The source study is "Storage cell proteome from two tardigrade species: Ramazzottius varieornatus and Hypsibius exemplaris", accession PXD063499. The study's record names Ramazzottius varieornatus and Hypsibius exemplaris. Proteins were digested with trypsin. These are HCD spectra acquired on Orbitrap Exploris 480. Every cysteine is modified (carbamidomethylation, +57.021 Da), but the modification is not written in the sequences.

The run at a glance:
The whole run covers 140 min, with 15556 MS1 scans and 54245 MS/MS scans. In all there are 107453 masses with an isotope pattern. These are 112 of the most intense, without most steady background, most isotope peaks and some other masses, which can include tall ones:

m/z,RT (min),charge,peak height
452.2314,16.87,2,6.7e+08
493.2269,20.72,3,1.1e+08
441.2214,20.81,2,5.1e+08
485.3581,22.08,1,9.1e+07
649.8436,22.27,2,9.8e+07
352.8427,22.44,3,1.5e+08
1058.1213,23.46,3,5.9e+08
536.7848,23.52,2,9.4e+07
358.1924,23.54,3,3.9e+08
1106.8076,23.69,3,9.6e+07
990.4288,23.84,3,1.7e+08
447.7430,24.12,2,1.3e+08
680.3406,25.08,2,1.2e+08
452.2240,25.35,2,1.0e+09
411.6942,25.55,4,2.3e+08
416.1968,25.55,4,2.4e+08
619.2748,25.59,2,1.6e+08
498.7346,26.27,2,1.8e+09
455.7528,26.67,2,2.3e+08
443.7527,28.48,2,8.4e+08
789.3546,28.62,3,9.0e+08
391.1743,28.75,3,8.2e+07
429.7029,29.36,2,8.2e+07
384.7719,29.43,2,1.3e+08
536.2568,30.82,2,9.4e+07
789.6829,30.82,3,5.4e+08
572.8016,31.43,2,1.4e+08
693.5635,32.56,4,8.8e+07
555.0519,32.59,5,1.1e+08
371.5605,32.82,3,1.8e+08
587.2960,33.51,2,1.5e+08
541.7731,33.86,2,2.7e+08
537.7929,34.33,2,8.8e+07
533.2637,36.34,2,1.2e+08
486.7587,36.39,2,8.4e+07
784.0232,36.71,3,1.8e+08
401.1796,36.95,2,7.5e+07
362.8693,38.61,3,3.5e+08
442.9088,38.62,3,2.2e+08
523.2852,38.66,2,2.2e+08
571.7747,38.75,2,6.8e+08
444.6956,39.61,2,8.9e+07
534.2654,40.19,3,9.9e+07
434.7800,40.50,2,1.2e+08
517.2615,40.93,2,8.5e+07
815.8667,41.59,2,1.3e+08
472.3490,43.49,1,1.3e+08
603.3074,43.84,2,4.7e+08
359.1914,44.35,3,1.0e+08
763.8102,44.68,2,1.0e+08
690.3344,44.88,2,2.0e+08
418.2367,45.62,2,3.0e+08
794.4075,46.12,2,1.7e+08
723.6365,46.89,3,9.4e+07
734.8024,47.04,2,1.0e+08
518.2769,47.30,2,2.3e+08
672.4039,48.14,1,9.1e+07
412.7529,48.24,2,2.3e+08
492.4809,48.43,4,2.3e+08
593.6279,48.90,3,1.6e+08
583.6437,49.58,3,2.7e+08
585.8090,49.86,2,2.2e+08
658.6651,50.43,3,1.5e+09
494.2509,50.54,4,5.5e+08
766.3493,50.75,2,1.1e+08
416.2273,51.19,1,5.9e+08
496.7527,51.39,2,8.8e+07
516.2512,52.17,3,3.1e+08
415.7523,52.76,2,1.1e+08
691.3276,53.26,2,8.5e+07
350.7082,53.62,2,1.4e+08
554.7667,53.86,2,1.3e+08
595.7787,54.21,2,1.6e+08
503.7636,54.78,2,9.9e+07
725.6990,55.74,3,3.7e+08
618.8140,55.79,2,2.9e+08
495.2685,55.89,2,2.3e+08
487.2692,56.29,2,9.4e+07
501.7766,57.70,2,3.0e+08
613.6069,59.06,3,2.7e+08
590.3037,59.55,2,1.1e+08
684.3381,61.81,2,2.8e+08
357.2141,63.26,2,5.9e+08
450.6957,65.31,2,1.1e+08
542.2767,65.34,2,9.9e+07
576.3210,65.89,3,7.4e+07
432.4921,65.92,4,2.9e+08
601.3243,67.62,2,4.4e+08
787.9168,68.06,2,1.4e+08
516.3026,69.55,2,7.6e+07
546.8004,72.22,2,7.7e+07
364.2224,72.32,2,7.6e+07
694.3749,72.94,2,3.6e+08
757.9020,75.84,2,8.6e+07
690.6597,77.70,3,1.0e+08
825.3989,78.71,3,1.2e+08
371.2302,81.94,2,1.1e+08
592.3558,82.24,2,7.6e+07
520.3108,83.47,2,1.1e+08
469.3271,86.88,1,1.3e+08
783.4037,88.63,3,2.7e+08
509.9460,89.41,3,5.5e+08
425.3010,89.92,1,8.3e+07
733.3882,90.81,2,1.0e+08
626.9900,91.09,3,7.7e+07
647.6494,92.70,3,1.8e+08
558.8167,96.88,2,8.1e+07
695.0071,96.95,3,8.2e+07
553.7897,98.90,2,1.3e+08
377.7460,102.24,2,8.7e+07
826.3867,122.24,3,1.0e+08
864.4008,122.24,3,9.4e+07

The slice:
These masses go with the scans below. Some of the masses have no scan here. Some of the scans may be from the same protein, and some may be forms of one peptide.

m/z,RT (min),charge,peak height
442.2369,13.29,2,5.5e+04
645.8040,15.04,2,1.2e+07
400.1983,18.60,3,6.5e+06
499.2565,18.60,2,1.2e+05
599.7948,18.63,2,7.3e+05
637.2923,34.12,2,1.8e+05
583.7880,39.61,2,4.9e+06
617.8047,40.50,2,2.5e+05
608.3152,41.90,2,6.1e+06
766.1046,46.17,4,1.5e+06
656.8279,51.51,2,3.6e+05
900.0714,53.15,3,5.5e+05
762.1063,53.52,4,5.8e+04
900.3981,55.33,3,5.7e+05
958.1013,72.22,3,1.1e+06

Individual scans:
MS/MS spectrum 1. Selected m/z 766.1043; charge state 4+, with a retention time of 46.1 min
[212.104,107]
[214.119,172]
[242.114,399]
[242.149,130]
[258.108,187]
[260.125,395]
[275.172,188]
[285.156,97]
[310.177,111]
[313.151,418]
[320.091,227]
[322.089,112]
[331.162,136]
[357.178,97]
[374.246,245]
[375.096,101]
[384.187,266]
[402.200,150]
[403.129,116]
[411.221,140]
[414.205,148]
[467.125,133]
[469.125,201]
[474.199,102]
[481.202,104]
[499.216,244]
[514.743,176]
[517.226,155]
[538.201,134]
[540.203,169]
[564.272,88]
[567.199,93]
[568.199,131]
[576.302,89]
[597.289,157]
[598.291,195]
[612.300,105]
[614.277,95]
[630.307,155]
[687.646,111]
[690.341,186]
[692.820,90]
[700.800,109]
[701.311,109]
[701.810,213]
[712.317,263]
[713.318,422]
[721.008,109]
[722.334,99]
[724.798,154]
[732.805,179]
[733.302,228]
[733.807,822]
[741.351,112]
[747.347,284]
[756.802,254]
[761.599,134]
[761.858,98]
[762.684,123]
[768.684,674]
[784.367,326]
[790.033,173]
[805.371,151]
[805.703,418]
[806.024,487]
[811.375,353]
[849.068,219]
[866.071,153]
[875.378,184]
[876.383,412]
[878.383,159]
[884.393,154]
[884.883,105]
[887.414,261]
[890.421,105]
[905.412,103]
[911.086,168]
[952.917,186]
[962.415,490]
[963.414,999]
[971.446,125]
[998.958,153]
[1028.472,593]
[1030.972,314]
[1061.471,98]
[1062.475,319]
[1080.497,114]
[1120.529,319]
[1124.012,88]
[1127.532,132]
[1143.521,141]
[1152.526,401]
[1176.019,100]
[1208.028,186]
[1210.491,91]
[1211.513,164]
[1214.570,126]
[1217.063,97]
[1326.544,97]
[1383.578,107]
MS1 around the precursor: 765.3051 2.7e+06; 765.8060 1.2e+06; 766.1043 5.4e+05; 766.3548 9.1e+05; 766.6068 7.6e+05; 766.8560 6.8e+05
Fragment assignments: 214.12 is internal-VGG; 242.11 is b3-H2O; 242.15 is internal-LQ; 258.11 is internal-AAD; 260.13 is b3; 275.17 is y3; 313.15 is b4-H2O; 331.16 is b4; 357.18 is internal-DLQ; 374.25 is y4; 384.19 is b5-H2O; 402.20 is b5; 414.21 is y8²⁺; 499.22 is b6-H2O; 514.74 is y11²⁺; 517.23 is b6; 564.27 is y12²⁺; 576.30 is y6; 612.30 is b7-H2O; 630.31 is b7; 687.65 is y21³⁺; 690.34 is y7; 741.35 is b8-NH3; 761.60 is prec-H2O⁴⁺; 761.86 is prec-NH3⁴⁺; 768.68 is y24³⁺; 811.38 is y25³⁺; 849.07 is y26³⁺; 875.38 is y18-H2O²⁺; 884.39 is y18²⁺; 887.41 is y27³⁺; 911.09 is y28³⁺; 952.92 is y19²⁺; 971.45 is y10; 998.96 is y21-CH4SO²⁺; 1028.47 is y11; 1030.97 is y21²⁺; 1080.50 is y22²⁺; 1120.53 is y24-CH4SO²⁺; 1124.01 is y23²⁺; 1127.53 is y12; 1143.52 is y24-H2O²⁺; 1152.53 is y24²⁺; 1208.03 is y25-NH3²⁺; 1214.57 is y13
Peptide call: TGTAADLQGSVGVHTM(+15.99)M(+15.99)GTSVGGSHNSDVAGK - 0.99
Source protein: Uncharacterized protein (RvY_00941-1, A0A1D1UPX2)

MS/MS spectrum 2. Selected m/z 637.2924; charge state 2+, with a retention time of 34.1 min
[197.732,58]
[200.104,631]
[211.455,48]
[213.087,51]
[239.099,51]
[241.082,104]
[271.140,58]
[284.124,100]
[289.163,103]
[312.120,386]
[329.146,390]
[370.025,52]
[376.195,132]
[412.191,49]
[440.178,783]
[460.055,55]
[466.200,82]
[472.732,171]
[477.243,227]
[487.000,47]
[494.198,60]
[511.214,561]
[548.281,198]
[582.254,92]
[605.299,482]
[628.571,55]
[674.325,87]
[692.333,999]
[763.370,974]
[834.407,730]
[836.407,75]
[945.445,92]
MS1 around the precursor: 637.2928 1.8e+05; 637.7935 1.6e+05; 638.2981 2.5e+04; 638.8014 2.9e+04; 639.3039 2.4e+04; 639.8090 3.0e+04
Fragment assignments: 200.10 is internal-AQ; 213.09 is a2; 241.08 is b2; 271.14 is internal-AQA; 284.12 is a3; 289.16 is y3; 312.12 is b3; 329.15 is internal-EAQ; 376.20 is y4; 440.18 is b4; 472.73 is y11-H2O²⁺; 477.24 is y5; 511.21 is b5; 548.28 is y6; 582.25 is b6; 605.30 is y7; 674.33 is y8-H2O; 692.33 is y8; 763.37 is y9; 834.41 is y10; 945.45 is y11-NH3
Peptide call: (-17.03)-QEAQAASGATSGGR - 0.99
Source protein: Uncharacterized protein (RvY_00941-1, A0A1D1UPX2)

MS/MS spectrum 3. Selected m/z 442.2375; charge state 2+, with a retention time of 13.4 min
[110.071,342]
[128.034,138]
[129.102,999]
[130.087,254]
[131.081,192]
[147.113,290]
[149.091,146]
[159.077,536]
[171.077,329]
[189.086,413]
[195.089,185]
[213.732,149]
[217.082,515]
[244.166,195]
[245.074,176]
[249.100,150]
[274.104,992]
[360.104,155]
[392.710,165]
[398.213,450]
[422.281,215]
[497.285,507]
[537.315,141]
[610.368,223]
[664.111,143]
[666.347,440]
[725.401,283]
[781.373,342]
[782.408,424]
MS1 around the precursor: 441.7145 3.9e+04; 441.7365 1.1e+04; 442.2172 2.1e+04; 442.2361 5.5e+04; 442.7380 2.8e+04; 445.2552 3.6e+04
Fragment assignments: 110.07 is immonium H; 129.10 is y1-H2O; 130.09 is y1-NH3; 131.08 is a2; 147.11 is y1; 159.08 is b2; 195.09 is internal-GH; 274.10 is b3; 398.21 is y4; 497.29 is y5; 610.37 is y6; 725.40 is y7; 782.41 is y8
Peptide call: TGDIVGHGK - 0.99
Source protein: Uncharacterized protein (RvY_00941-1, A0A1D1UPX2)

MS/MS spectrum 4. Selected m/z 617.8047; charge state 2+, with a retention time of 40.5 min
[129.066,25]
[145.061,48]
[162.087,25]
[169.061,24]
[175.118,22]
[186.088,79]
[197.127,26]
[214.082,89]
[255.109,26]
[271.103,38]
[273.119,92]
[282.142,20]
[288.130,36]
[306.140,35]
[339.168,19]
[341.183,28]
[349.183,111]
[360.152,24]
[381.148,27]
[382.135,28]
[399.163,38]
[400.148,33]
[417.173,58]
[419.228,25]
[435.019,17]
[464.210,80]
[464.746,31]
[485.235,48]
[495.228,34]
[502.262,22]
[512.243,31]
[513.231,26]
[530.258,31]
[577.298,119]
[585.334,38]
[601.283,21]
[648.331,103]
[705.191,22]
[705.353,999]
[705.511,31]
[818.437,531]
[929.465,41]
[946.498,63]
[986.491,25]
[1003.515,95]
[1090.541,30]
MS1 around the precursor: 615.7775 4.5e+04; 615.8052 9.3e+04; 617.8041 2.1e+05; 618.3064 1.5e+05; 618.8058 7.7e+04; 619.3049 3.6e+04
Fragment assignments: 129.07 is internal-GA; 145.06 is b2; 175.12 is y1; 186.09 is internal-GQ; 214.08 is b3-H2O; 255.11 is internal-SGQ-H2O; 271.10 is b4-H2O; 273.12 is internal-SGQ; 349.18 is y3; 360.15 is internal-SSGQ; 399.16 is b5-H2O; 400.15 is b5-NH3; 417.17 is b5; 464.21 is y4; 464.75 is y9-H2O²⁺; 502.26 is y10²⁺; 512.24 is b6-H2O; 513.23 is b6-NH3; 530.26 is b6; 577.30 is y5; 648.33 is y6; 705.35 is y7; 818.44 is y8; 929.47 is y9-NH3; 946.50 is y9; 986.49 is y10-NH3; 1003.52 is y10; 1090.54 is y11
Peptide call: GSSGQIGALDSSR - 0.99
Source protein: Uncharacterized protein (RvY_00941-1, A0A1D1UPX2)

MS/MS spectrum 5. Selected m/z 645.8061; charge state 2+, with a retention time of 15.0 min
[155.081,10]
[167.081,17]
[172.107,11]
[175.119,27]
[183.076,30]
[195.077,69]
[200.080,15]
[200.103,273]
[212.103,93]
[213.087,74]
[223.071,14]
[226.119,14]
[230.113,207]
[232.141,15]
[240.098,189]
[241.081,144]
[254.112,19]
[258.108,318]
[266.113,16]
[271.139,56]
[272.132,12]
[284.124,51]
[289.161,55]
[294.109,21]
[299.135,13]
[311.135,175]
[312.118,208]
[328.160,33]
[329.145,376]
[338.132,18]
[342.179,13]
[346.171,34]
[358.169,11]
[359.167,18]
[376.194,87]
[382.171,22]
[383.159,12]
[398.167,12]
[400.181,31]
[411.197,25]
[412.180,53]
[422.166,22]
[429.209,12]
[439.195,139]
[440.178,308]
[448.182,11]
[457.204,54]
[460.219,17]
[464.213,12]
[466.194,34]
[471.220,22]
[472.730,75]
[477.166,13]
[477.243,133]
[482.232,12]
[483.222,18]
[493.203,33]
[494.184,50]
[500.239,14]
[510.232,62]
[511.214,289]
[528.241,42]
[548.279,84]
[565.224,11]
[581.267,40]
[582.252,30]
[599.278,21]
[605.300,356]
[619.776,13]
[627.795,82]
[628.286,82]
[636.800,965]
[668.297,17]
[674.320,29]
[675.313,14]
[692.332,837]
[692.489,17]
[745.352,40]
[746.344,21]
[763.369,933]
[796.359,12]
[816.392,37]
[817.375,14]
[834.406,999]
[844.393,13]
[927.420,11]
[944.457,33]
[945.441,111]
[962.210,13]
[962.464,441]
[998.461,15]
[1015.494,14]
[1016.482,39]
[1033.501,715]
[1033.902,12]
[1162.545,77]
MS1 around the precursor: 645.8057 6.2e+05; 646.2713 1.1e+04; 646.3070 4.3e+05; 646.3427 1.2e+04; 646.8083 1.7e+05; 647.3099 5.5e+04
Compared with scan 2, the neutral mass is about 17.03 Da heavier. Shared peaks include scan 2's y3, y4, y5, y6, y7, y8, y9 and y10. Moved by the same mass: scan 2's b2 to 258.11, b3 to 329.15, b4 to 457.20, b5 to 528.24, b6 to 599.28.
Fragment assignments: 172.11 is internal-AQ-CO; 175.12 is y1; 200.10 is internal-AQ; 230.11 is a2; 232.14 is y2; 240.10 is b2-H2O; 241.08 is b2-NH3; 258.11 is b2; 271.14 is internal-AQA; 272.13 is y3-NH3; 289.16 is y3; 311.14 is b3-H2O; 312.12 is b3-NH3; 329.15 is b3; 342.18 is internal-AQAA; 359.17 is y4-NH3; 376.19 is y4; 400.18 is internal-EAQA; 429.21 is a4; 439.20 is b4-H2O; 440.18 is b4-NH3; 457.20 is b4; 460.22 is y5-NH3; 472.73 is y11-H2O²⁺; 477.24 is y5; 510.23 is b5-H2O; 511.21 is b5-NH3; 528.24 is b5; 548.28 is y6; 581.27 is b6-H2O; 582.25 is b6-NH3; 599.28 is b6; 605.30 is y7; 636.80 is prec-H2O²⁺; 668.30 is b7-H2O; 674.32 is y8-H2O; 692.33 is y8; 745.35 is y9-H2O; 746.34 is y9-NH3; 763.37 is y9; 796.36 is b9-H2O; 816.39 is y10-H2O; 817.38 is y10-NH3; 834.41 is y10; 944.46 is y11-H2O; 945.44 is y11-NH3; 962.46 is y11; 1015.49 is y12-H2O; 1016.48 is y12-NH3; 1033.50 is y12; 1162.55 is y13
Peptide call: QEAQAASGATSGGR - 0.99
Source protein: Uncharacterized protein (RvY_00941-1, A0A1D1UPX2)

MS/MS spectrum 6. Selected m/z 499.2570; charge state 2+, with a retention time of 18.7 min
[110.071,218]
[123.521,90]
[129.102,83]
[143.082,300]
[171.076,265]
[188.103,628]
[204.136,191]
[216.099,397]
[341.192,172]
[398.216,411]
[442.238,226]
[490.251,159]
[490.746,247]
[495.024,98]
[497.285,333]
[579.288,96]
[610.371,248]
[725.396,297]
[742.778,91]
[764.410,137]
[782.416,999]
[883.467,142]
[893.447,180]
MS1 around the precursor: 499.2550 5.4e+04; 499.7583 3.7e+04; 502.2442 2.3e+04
Compared with scan 3, this peptide measures about 114.04 Da heavier. Recurring here: scan 3's y4, y5, y6, y7 and y8.
Fragment assignments: 110.07 is immonium H; 129.10 is y1-H2O; 188.10 is a2; 204.14 is y2; 216.10 is b2; 341.19 is y3; 398.22 is y4; 442.24 is y9²⁺; 490.25 is prec-H2O²⁺; 490.75 is prec-NH3²⁺; 497.29 is y5; 610.37 is y6; 725.40 is y7; 764.41 is y8-H2O; 782.42 is y8; 883.47 is y9
Peptide call: NTGDIVGHGK - 0.99
Source protein: Uncharacterized protein (RvY_00941-1, A0A1D1UPX2)

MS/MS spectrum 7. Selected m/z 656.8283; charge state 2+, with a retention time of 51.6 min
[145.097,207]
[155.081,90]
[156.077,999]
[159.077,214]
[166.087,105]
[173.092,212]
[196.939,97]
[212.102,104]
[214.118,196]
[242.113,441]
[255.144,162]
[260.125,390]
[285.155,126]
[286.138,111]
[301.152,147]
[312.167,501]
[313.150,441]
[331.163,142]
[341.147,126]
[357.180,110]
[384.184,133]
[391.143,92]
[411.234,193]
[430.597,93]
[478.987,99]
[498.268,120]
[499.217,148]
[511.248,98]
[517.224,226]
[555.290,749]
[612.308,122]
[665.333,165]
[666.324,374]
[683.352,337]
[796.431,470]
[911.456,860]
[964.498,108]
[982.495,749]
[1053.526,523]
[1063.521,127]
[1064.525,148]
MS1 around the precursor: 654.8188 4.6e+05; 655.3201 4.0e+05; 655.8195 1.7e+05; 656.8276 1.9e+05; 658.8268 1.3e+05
Relative to scan 1, the neutral mass is about 1748.75 Da lighter. Shared peaks include scan 1's b3, b4 and b6.
Fragment assignments: 145.10 is internal-TA-CO; 155.08 is internal-TA-H2O; 156.08 is y1; 159.08 is b2; 173.09 is internal-TA; 242.11 is b3-H2O; 255.14 is y2; 260.13 is b3; 301.15 is internal-GTAA; 312.17 is y3; 313.15 is b4-H2O; 331.16 is b4; 357.18 is internal-DLQ; 384.18 is b5-H2O; 411.23 is y4; 498.27 is y5; 499.22 is b6-H2O; 517.22 is b6; 555.29 is y6; 612.31 is b7-H2O; 665.33 is y7-H2O; 666.32 is y7-NH3; 683.35 is y7; 796.43 is y8; 911.46 is y9; 964.50 is y10-H2O; 982.50 is y10; 1053.53 is y11
Peptide call: TGTAADLQGSVGVH - 0.99
Source protein: Uncharacterized protein (RvY_00941-1, A0A1D1UPX2)

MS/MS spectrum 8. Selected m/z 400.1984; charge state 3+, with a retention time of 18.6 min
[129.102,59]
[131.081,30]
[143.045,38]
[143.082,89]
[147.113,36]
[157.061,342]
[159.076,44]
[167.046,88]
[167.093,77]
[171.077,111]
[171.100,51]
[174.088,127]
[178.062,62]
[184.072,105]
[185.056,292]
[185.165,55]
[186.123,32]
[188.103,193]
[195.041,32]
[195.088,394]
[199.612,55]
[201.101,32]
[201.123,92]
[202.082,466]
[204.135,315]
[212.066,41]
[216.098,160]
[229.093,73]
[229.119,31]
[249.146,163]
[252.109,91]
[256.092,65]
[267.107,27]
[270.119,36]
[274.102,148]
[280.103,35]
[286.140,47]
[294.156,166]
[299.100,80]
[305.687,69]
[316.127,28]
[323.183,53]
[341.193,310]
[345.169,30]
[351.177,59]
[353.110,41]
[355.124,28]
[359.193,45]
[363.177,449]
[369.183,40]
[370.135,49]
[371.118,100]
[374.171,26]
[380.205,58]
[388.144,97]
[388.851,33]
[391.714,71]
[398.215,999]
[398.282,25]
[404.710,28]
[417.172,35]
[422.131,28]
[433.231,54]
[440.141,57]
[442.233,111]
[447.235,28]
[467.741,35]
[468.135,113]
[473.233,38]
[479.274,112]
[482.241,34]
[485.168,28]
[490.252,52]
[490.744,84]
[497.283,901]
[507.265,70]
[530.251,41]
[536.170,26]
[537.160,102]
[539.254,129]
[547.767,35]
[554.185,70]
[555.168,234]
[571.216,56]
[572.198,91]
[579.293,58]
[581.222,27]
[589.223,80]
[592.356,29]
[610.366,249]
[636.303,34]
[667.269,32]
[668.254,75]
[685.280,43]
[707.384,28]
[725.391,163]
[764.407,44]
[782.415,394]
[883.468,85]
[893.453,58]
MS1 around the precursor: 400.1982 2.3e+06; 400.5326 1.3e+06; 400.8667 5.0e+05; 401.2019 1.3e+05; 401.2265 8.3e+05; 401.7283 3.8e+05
Compared with scan 6, the neutral mass is about 201.07 Da heavier. The two peak together, so the shorter may have broken off the longer in the ion source. The peaks in common include scan 6's y3, y4, y5, y6, y7, y8, y9 and y9²⁺. Moved by the same mass: scan 6's b2 to 417.17 (b4 here).
Fragment assignments: 129.10 is y1-H2O; 131.08 is internal-TG-CO; 147.11 is y1; 159.08 is internal-TG; 167.09 is internal-GH-CO; 171.10 is y3²⁺; 174.09 is a2; 184.07 is b2-H2O; 185.06 is b2-NH3; 186.12 is y2-H2O; 188.10 is internal-NT-CO; 195.09 is internal-GH; 199.61 is y4²⁺; 201.12 is internal-DI-CO; 202.08 is b2; 204.14 is y2; 216.10 is internal-NT; 229.09 is internal-NN; 229.12 is internal-DI; 249.15 is y5²⁺; 252.11 is internal-GHG; 256.09 is internal-TGD-H2O; 274.10 is internal-TGD; 286.14 is internal-GDI; 294.16 is internal-VGH; 299.10 is b3-NH3; 305.69 is y6²⁺; 316.13 is b3; 323.18 is y3-H2O; 341.19 is y3; 351.18 is internal-VGHG; 380.21 is y4-H2O; 388.14 is internal-NTGD; 391.71 is y8²⁺; 398.22 is y4; 417.17 is b4; 433.23 is y9-H2O²⁺; 442.23 is y9²⁺; 490.25 is y10-H2O²⁺; 490.74 is y10-NH3²⁺; 497.28 is y5; 547.77 is y11-NH3²⁺; 571.22 is b6-H2O; 572.20 is b6-NH3; 589.22 is b6; 610.37 is y6; 685.28 is b7-NH3; 707.38 is y7-H2O; 725.39 is y7; 764.41 is y8-H2O; 782.42 is y8; 883.47 is y9
Peptide call: SNNTGDIVGHGK - 0.99
Source protein: Uncharacterized protein (RvY_00941-1, A0A1D1UPX2)

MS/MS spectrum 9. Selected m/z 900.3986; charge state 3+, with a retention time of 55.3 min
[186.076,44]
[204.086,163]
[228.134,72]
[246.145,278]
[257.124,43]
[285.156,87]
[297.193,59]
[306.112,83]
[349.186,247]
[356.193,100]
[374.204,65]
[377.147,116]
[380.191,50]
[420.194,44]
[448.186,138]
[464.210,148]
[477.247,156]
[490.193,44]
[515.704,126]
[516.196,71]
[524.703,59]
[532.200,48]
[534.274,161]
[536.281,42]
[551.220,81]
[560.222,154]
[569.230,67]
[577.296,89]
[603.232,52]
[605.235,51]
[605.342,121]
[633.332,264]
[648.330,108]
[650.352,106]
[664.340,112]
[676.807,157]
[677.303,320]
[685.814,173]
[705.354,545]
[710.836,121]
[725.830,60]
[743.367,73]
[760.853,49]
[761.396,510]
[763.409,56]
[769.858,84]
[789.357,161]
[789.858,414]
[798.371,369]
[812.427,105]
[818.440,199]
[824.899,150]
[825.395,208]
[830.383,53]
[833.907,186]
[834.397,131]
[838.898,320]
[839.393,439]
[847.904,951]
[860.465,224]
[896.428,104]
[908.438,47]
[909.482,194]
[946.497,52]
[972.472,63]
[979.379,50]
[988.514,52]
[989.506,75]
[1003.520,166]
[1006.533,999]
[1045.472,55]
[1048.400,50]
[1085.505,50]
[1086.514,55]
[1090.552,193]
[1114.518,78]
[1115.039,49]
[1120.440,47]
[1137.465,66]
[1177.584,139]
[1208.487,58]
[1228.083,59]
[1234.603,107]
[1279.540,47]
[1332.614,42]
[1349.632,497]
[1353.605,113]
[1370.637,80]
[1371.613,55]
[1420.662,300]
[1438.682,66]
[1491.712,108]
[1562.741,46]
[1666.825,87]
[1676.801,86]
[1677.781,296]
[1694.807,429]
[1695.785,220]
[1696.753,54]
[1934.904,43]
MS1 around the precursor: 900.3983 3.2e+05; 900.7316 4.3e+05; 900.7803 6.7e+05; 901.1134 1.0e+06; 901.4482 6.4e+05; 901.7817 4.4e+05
Against scan 4, this peptide measures about 1464.58 Da heavier. The peaks in common include that scan's y4, y5, y6, y7, y8, y9, y10 and y11.
Fragment assignments: 285.16 is internal-AAAA; 306.11 is b3; 349.19 is y3; 356.19 is internal-GQIG; 377.15 is b4; 420.19 is a5; 448.19 is b5; 464.21 is y4; 577.30 is y5; 648.33 is y6; 705.35 is y7; 710.84 is y15²⁺; 818.44 is y8; 946.50 is y9; 979.38 is b11; 1003.52 is y10; 1048.40 is b12-H2O; 1090.55 is y11; 1177.58 is y12; 1208.49 is b14; 1234.60 is y13; 1332.61 is y14-NH3; 1349.63 is y14; 1420.66 is y15; 1491.71 is y16; 1562.74 is y17
Peptide call: ASM(+15.99)AAGDSGNTSAAAAN(+0.98)GSSGQIGALDSSR - 0.99
Source protein: Uncharacterized protein (RvY_00941-1, A0A1D1UPX2)

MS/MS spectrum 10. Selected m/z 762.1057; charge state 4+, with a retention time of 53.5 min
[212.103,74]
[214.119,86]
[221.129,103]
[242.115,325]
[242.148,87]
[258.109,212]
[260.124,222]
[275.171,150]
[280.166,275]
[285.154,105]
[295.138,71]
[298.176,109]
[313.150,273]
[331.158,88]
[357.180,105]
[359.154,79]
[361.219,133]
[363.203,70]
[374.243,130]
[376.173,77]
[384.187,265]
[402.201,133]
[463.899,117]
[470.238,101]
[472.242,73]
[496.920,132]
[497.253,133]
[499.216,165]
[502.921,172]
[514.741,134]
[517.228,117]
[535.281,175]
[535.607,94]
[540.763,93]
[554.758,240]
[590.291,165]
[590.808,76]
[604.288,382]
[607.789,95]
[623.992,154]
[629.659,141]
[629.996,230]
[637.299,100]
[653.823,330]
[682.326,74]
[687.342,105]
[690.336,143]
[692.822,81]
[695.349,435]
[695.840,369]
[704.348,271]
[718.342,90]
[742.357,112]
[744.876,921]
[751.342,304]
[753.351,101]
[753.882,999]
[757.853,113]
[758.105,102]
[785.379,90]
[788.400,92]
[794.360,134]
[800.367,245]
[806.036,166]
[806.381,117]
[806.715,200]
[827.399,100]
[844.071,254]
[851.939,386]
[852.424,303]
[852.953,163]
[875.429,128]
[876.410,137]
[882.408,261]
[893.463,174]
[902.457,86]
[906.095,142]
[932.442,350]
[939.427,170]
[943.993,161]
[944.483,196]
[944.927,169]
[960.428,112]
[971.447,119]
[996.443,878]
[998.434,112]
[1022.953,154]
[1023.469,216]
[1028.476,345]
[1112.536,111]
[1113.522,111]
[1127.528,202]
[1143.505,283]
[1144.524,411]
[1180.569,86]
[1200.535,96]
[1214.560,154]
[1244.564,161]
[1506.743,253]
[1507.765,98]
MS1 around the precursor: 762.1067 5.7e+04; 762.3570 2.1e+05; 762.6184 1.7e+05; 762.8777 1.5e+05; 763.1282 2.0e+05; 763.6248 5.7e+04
Compared with scan 1, the neutral mass is about 15.99 Da lighter. Shared peaks include that scan's y3, y4, y7, y10, y11, y11²⁺, y12 and y13. Shifted by that mass, divided by the ion's charge: that scan's y19²⁺ to 944.93, y21²⁺ to 1022.95, y24²⁺ to 1144.52, y25³⁺ to 806.04.
Fragment assignments: 214.12 is internal-VGG; 242.12 is b3-H2O; 258.11 is internal-AAD; 260.12 is b3; 275.17 is y3; 313.15 is b4-H2O; 331.16 is b4; 359.15 is internal-TAAD; 374.24 is y4; 384.19 is b5-H2O; 402.20 is b5; 472.24 is y5-NH3; 499.22 is b6-H2O; 514.74 is y11²⁺; 517.23 is b6; 607.79 is y13²⁺; 690.34 is y7; 751.34 is y16-H2O²⁺; 757.85 is prec-NH3⁴⁺; 758.11 is prec-NH3⁴⁺ M+1; 806.04 is y25³⁺; 827.40 is y8; 944.93 is y19²⁺; 971.45 is y10; 1022.95 is y21²⁺; 1028.48 is y11; 1127.53 is y12; 1144.52 is y24²⁺; 1214.56 is y13
Peptide call: TGTAADLQGSVGVHTMM(+15.99)GTSVGGSHNSDVAGK - 0.50; TGTAADLQGSVGVHTM(+15.99)MGTSVGGSHNSDVAGK - 0.45
These differ only in where the modification sits.
Source protein: Uncharacterized protein (RvY_00941-1, A0A1D1UPX2)

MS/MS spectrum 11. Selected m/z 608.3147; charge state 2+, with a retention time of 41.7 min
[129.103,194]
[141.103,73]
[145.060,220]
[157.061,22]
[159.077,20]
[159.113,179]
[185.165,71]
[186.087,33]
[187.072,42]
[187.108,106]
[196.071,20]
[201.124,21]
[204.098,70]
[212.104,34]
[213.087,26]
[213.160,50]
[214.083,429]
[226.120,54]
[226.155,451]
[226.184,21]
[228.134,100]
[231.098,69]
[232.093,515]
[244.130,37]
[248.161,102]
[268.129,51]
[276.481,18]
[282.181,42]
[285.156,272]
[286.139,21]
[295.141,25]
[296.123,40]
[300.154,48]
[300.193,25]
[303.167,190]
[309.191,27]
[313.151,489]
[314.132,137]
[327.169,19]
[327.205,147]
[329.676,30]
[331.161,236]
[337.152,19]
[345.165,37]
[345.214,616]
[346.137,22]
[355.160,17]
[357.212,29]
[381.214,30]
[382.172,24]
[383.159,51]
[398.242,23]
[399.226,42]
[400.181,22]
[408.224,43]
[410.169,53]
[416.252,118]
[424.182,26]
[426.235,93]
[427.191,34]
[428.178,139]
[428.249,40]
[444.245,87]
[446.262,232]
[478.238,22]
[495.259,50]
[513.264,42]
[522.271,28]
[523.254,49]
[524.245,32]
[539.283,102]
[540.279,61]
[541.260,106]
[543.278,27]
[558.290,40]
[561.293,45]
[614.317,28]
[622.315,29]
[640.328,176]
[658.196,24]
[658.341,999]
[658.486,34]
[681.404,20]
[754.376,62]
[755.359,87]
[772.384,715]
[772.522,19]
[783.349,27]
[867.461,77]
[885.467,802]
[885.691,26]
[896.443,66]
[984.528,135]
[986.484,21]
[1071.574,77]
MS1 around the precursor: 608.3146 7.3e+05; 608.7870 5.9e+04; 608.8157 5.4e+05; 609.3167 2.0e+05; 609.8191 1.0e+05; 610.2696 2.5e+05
Fragment assignments: 145.06 is b2; 159.11 is internal-SV-CO; 185.17 is internal-VL-CO; 187.11 is internal-SV; 204.10 is a3; 212.10 is internal-NP; 213.09 is internal-PD; 213.16 is internal-VL; 214.08 is b3-H2O; 226.12 is internal-GSV-H2O; 226.16 is internal-PK; 228.13 is internal-LN; 232.09 is b3; 244.13 is internal-GSV; 248.16 is y2; 282.18 is internal-SVL-H2O; 296.12 is internal-PDT-H2O; 300.19 is internal-SVL; 303.17 is a4; 313.15 is b4-H2O; 314.13 is internal-PDT; 327.21 is y3-H2O; 329.68 is y6²⁺; 331.16 is b4; 345.21 is y3; 357.21 is internal-GSVL; 416.25 is a5; 426.24 is b5-H2O; 428.18 is internal-NPDT; 428.25 is y4-H2O; 444.25 is b5; 446.26 is y4; 539.28 is internal-PDTPK; 540.28 is b6-H2O; 541.26 is b6-NH3; 543.28 is y5-H2O; 558.29 is b6; 561.29 is y5; 640.33 is y6-H2O; 658.34 is y6; 754.38 is y7-H2O; 755.36 is y7-NH3; 772.38 is y7; 867.46 is y8-H2O; 885.47 is y8; 984.53 is y9; 1071.57 is y10
Peptide call: SGSVLNPDTPKT - 0.99
Source protein: Uncharacterized protein (RvY_00941-1, A0A1D1UPX2)

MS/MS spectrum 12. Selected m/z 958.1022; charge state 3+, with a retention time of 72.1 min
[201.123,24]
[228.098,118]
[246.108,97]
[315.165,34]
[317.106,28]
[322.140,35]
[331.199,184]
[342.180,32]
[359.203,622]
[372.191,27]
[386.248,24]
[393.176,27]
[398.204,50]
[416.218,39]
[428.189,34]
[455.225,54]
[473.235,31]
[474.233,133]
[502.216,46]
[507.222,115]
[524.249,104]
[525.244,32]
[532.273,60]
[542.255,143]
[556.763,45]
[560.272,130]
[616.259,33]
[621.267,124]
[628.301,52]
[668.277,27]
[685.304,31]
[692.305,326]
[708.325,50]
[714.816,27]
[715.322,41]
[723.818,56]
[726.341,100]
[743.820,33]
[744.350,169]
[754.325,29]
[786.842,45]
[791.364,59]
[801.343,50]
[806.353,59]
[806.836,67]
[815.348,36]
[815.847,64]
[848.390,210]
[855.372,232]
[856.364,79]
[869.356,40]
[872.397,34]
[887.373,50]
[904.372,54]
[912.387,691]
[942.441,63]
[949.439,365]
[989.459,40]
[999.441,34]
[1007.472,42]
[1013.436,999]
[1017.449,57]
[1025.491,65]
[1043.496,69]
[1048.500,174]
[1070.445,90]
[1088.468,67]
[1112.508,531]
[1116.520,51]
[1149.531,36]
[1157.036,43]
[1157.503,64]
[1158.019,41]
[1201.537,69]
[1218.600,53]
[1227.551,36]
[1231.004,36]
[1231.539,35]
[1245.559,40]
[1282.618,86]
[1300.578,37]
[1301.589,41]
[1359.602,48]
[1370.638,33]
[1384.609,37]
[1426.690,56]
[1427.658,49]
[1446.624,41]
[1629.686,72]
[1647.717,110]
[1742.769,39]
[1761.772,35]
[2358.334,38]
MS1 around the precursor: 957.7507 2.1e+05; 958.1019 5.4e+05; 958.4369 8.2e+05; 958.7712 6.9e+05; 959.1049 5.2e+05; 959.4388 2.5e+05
Fragment assignments: 201.12 is internal-VT; 228.10 is b3-H2O; 246.11 is b3; 315.17 is internal-SGIG; 322.14 is internal-TGY; 342.18 is y3-NH3; 359.20 is y3; 393.18 is internal-TGYA; 398.20 is b5-H2O; 416.22 is b5; 428.19 is y7²⁺; 455.23 is b6-H2O; 473.24 is b6; 474.23 is y4; 502.22 is internal-PTTSD; 507.22 is y9²⁺; 532.27 is a7; 542.26 is b7-H2O; 556.76 is y10²⁺; 560.27 is b7; 616.26 is internal-PTTSDN; 621.27 is y5; 692.31 is y6; 726.34 is b9-H2O; 744.35 is b9; 848.39 is y8-CH4SO; 855.37 is y7; 912.39 is y8; 942.44 is b11; 949.44 is y9-CH4SO; 1013.44 is y9; 1025.49 is b12-H2O; 1043.50 is b12; 1112.51 is y10; 1157.04 is y23²⁺; 1227.55 is b14-H2O; 1245.56 is b14; 1282.62 is y12; 1359.60 is b15; 1426.69 is y14; 1446.62 is b16; 1629.69 is b19-H2O; 1647.72 is b19; 1742.77 is y17
Peptide call: TSGIGGSPSPTTSDNSGSGLVTGYAM(+15.99)DPSR - 0.99
Source protein: Uncharacterized protein (RvY_00941-1, A0A1D1UPX2)

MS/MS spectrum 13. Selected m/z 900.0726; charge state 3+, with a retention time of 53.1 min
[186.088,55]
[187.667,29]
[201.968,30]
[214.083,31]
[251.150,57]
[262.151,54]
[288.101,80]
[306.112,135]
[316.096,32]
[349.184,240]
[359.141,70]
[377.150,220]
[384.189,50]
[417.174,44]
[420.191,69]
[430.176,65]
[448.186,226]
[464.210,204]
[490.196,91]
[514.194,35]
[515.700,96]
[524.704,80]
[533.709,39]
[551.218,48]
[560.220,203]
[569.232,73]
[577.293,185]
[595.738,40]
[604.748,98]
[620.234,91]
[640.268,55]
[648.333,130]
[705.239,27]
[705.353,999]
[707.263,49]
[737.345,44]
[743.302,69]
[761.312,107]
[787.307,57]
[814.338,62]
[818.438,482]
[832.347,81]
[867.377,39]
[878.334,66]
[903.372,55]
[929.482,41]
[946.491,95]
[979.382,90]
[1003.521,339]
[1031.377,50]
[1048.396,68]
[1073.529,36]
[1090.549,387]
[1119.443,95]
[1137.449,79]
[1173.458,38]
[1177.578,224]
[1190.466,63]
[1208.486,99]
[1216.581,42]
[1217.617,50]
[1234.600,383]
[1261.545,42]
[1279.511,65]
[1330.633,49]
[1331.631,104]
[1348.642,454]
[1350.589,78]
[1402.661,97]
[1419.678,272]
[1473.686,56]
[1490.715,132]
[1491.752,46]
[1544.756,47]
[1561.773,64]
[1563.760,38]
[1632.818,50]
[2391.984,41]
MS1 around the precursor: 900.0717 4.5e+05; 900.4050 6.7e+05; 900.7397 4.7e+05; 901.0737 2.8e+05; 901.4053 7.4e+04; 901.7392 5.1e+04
Relative to scan 9, this peptide measures about 0.98 Da lighter. Shared peaks include scan 9's y6, y7, y8, y9, y10, y11, y12 and y13. Moved by the same mass: scan 9's y14 to 1348.64, y15 to 1419.68, y16 to 1490.72, y17 to 1561.77.
Fragment assignments: 186.09 is internal-AN; 262.15 is y2; 288.10 is b3-H2O; 306.11 is b3; 349.18 is y3; 359.14 is b4-H2O; 377.15 is b4; 384.19 is b5-CH4SO; 420.19 is a5; 430.18 is b5-H2O; 448.19 is b5; 464.21 is y4; 577.29 is y5; 620.23 is b7; 648.33 is y6; 705.35 is y7; 707.26 is b8; 737.35 is y16-NH3²⁺; 814.34 is b10-CH4SO; 818.44 is y8; 878.33 is b10; 929.48 is y9-NH3; 946.49 is y9; 979.38 is b11; 1003.52 is y10; 1048.40 is b12-H2O; 1073.53 is y11-NH3; 1090.55 is y11; 1119.44 is b13-H2O; 1137.45 is b13; 1177.58 is y12; 1190.47 is b14-H2O; 1208.49 is b14; 1216.58 is y13-H2O; 1234.60 is y13; 1261.55 is y28-H2O²⁺; 1279.51 is b15; 1330.63 is y14-H2O; 1331.63 is y14-NH3; 1348.64 is y14; 1402.66 is y15-NH3; 1419.68 is y15; 1473.69 is y16-NH3; 1490.72 is y16; 1544.76 is y17-NH3; 1561.77 is y17; 1632.82 is y18
Peptide call: ASM(+15.99)AAGDSGNTSAAAANGSSGQIGALDSSR - 0.99
Source protein: Uncharacterized protein (RvY_00941-1, A0A1D1UPX2)

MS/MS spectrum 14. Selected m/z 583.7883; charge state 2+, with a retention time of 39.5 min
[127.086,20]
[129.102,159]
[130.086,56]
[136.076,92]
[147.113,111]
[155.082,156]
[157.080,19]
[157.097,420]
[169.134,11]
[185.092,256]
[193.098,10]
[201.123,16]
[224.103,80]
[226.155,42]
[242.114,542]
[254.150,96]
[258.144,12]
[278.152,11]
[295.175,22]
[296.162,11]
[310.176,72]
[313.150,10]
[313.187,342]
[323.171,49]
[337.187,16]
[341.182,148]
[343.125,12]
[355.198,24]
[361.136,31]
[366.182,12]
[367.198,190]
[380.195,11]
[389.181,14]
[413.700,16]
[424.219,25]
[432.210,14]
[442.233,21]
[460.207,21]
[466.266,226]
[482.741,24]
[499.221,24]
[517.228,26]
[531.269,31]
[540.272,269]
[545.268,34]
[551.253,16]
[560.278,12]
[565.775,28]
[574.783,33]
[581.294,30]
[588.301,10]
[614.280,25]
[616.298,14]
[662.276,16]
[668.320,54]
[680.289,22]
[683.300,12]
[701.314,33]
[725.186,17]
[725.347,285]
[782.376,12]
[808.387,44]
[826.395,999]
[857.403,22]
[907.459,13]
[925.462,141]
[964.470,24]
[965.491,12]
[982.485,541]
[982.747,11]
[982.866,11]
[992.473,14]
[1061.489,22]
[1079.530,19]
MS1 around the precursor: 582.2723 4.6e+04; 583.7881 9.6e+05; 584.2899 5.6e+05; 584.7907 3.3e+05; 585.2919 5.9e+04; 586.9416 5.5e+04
Fragment assignments: 127.09 is internal-PG-CO; 129.10 is y1-H2O; 130.09 is y1-NH3; 136.08 is immonium Y; 147.11 is y1; 155.08 is internal-PG; 157.10 is a2; 185.09 is b2; 201.12 is internal-VT; 224.10 is b3-H2O; 242.11 is b3; 254.15 is internal-PGV; 258.14 is internal-GVT; 310.18 is y2; 313.19 is a4; 323.17 is b4-H2O; 341.18 is b4; 355.20 is internal-PGVT; 361.14 is internal-TGSD; 367.20 is y3; 413.70 is y8²⁺; 424.22 is b5-H2O; 442.23 is b5; 466.27 is y4; 482.74 is y10-H2O²⁺; 531.27 is y11-H2O²⁺; 540.27 is y11²⁺; 574.78 is prec-H2O²⁺; 581.29 is y5; 668.32 is y6; 683.30 is b8-H2O; 701.31 is b8; 725.35 is y7; 782.38 is b9-H2O; 808.39 is y8-H2O; 826.40 is y8; 857.40 is b10; 907.46 is y9-H2O; 925.46 is y9; 964.47 is y10-H2O; 982.49 is y10; 1079.53 is y11
Peptide call: SPGVTGSDVGYK - 0.99
Source protein: Uncharacterized protein (RvY_00941-1, A0A1D1UPX2)

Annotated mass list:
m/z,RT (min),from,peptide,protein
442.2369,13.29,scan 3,TGDIVGHGK,Uncharacterized protein (A0A1D1UPX2)
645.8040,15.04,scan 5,QEAQAASGATSGGR,Uncharacterized protein (A0A1D1UPX2)
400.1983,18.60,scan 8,SNNTGDIVGHGK,Uncharacterized protein (A0A1D1UPX2)
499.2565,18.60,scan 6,NTGDIVGHGK,Uncharacterized protein (A0A1D1UPX2)
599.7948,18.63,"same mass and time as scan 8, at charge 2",SNNTGDIVGHGK,Uncharacterized protein (A0A1D1UPX2)
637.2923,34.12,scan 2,(-17.03)-QEAQAASGATSGGR,Uncharacterized protein (A0A1D1UPX2)
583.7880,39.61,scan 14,SPGVTGSDVGYK,Uncharacterized protein (A0A1D1UPX2)
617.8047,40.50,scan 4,GSSGQIGALDSSR,Uncharacterized protein (A0A1D1UPX2)
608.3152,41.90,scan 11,SGSVLNPDTPKT,Uncharacterized protein (A0A1D1UPX2)
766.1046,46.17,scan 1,TGTAADLQGSVGVHTM(+15.99)M(+15.99)GTSVGGSHNSDVAGK,Uncharacterized protein (A0A1D1UPX2)
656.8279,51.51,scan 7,TGTAADLQGSVGVH,Uncharacterized protein (A0A1D1UPX2)
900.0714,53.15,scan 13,ASM(+15.99)AAGDSGNTSAAAANGSSGQIGALDSSR,Uncharacterized protein (A0A1D1UPX2)
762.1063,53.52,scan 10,TGTAADLQGSVGVHTMM(+15.99)GTSVGGSHNSDVAGK (site uncertain),Uncharacterized protein (A0A1D1UPX2)
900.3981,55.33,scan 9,ASM(+15.99)AAGDSGNTSAAAAN(+0.98)GSSGQIGALDSSR,Uncharacterized protein (A0A1D1UPX2)
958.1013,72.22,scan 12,TSGIGGSPSPTTSDNSGSGLVTGYAM(+15.99)DPSR,Uncharacterized protein (A0A1D1UPX2)

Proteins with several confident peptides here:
- Scans 1, 2, 3, 4, 5, 6, 7, 8, 9, 10, 11, 12, 13 and 14: 11 peptides of Uncharacterized protein (RvY_00941-1, A0A1D1UPX2). These scans cover residues 139-164 and 170-285 of its 313 residues.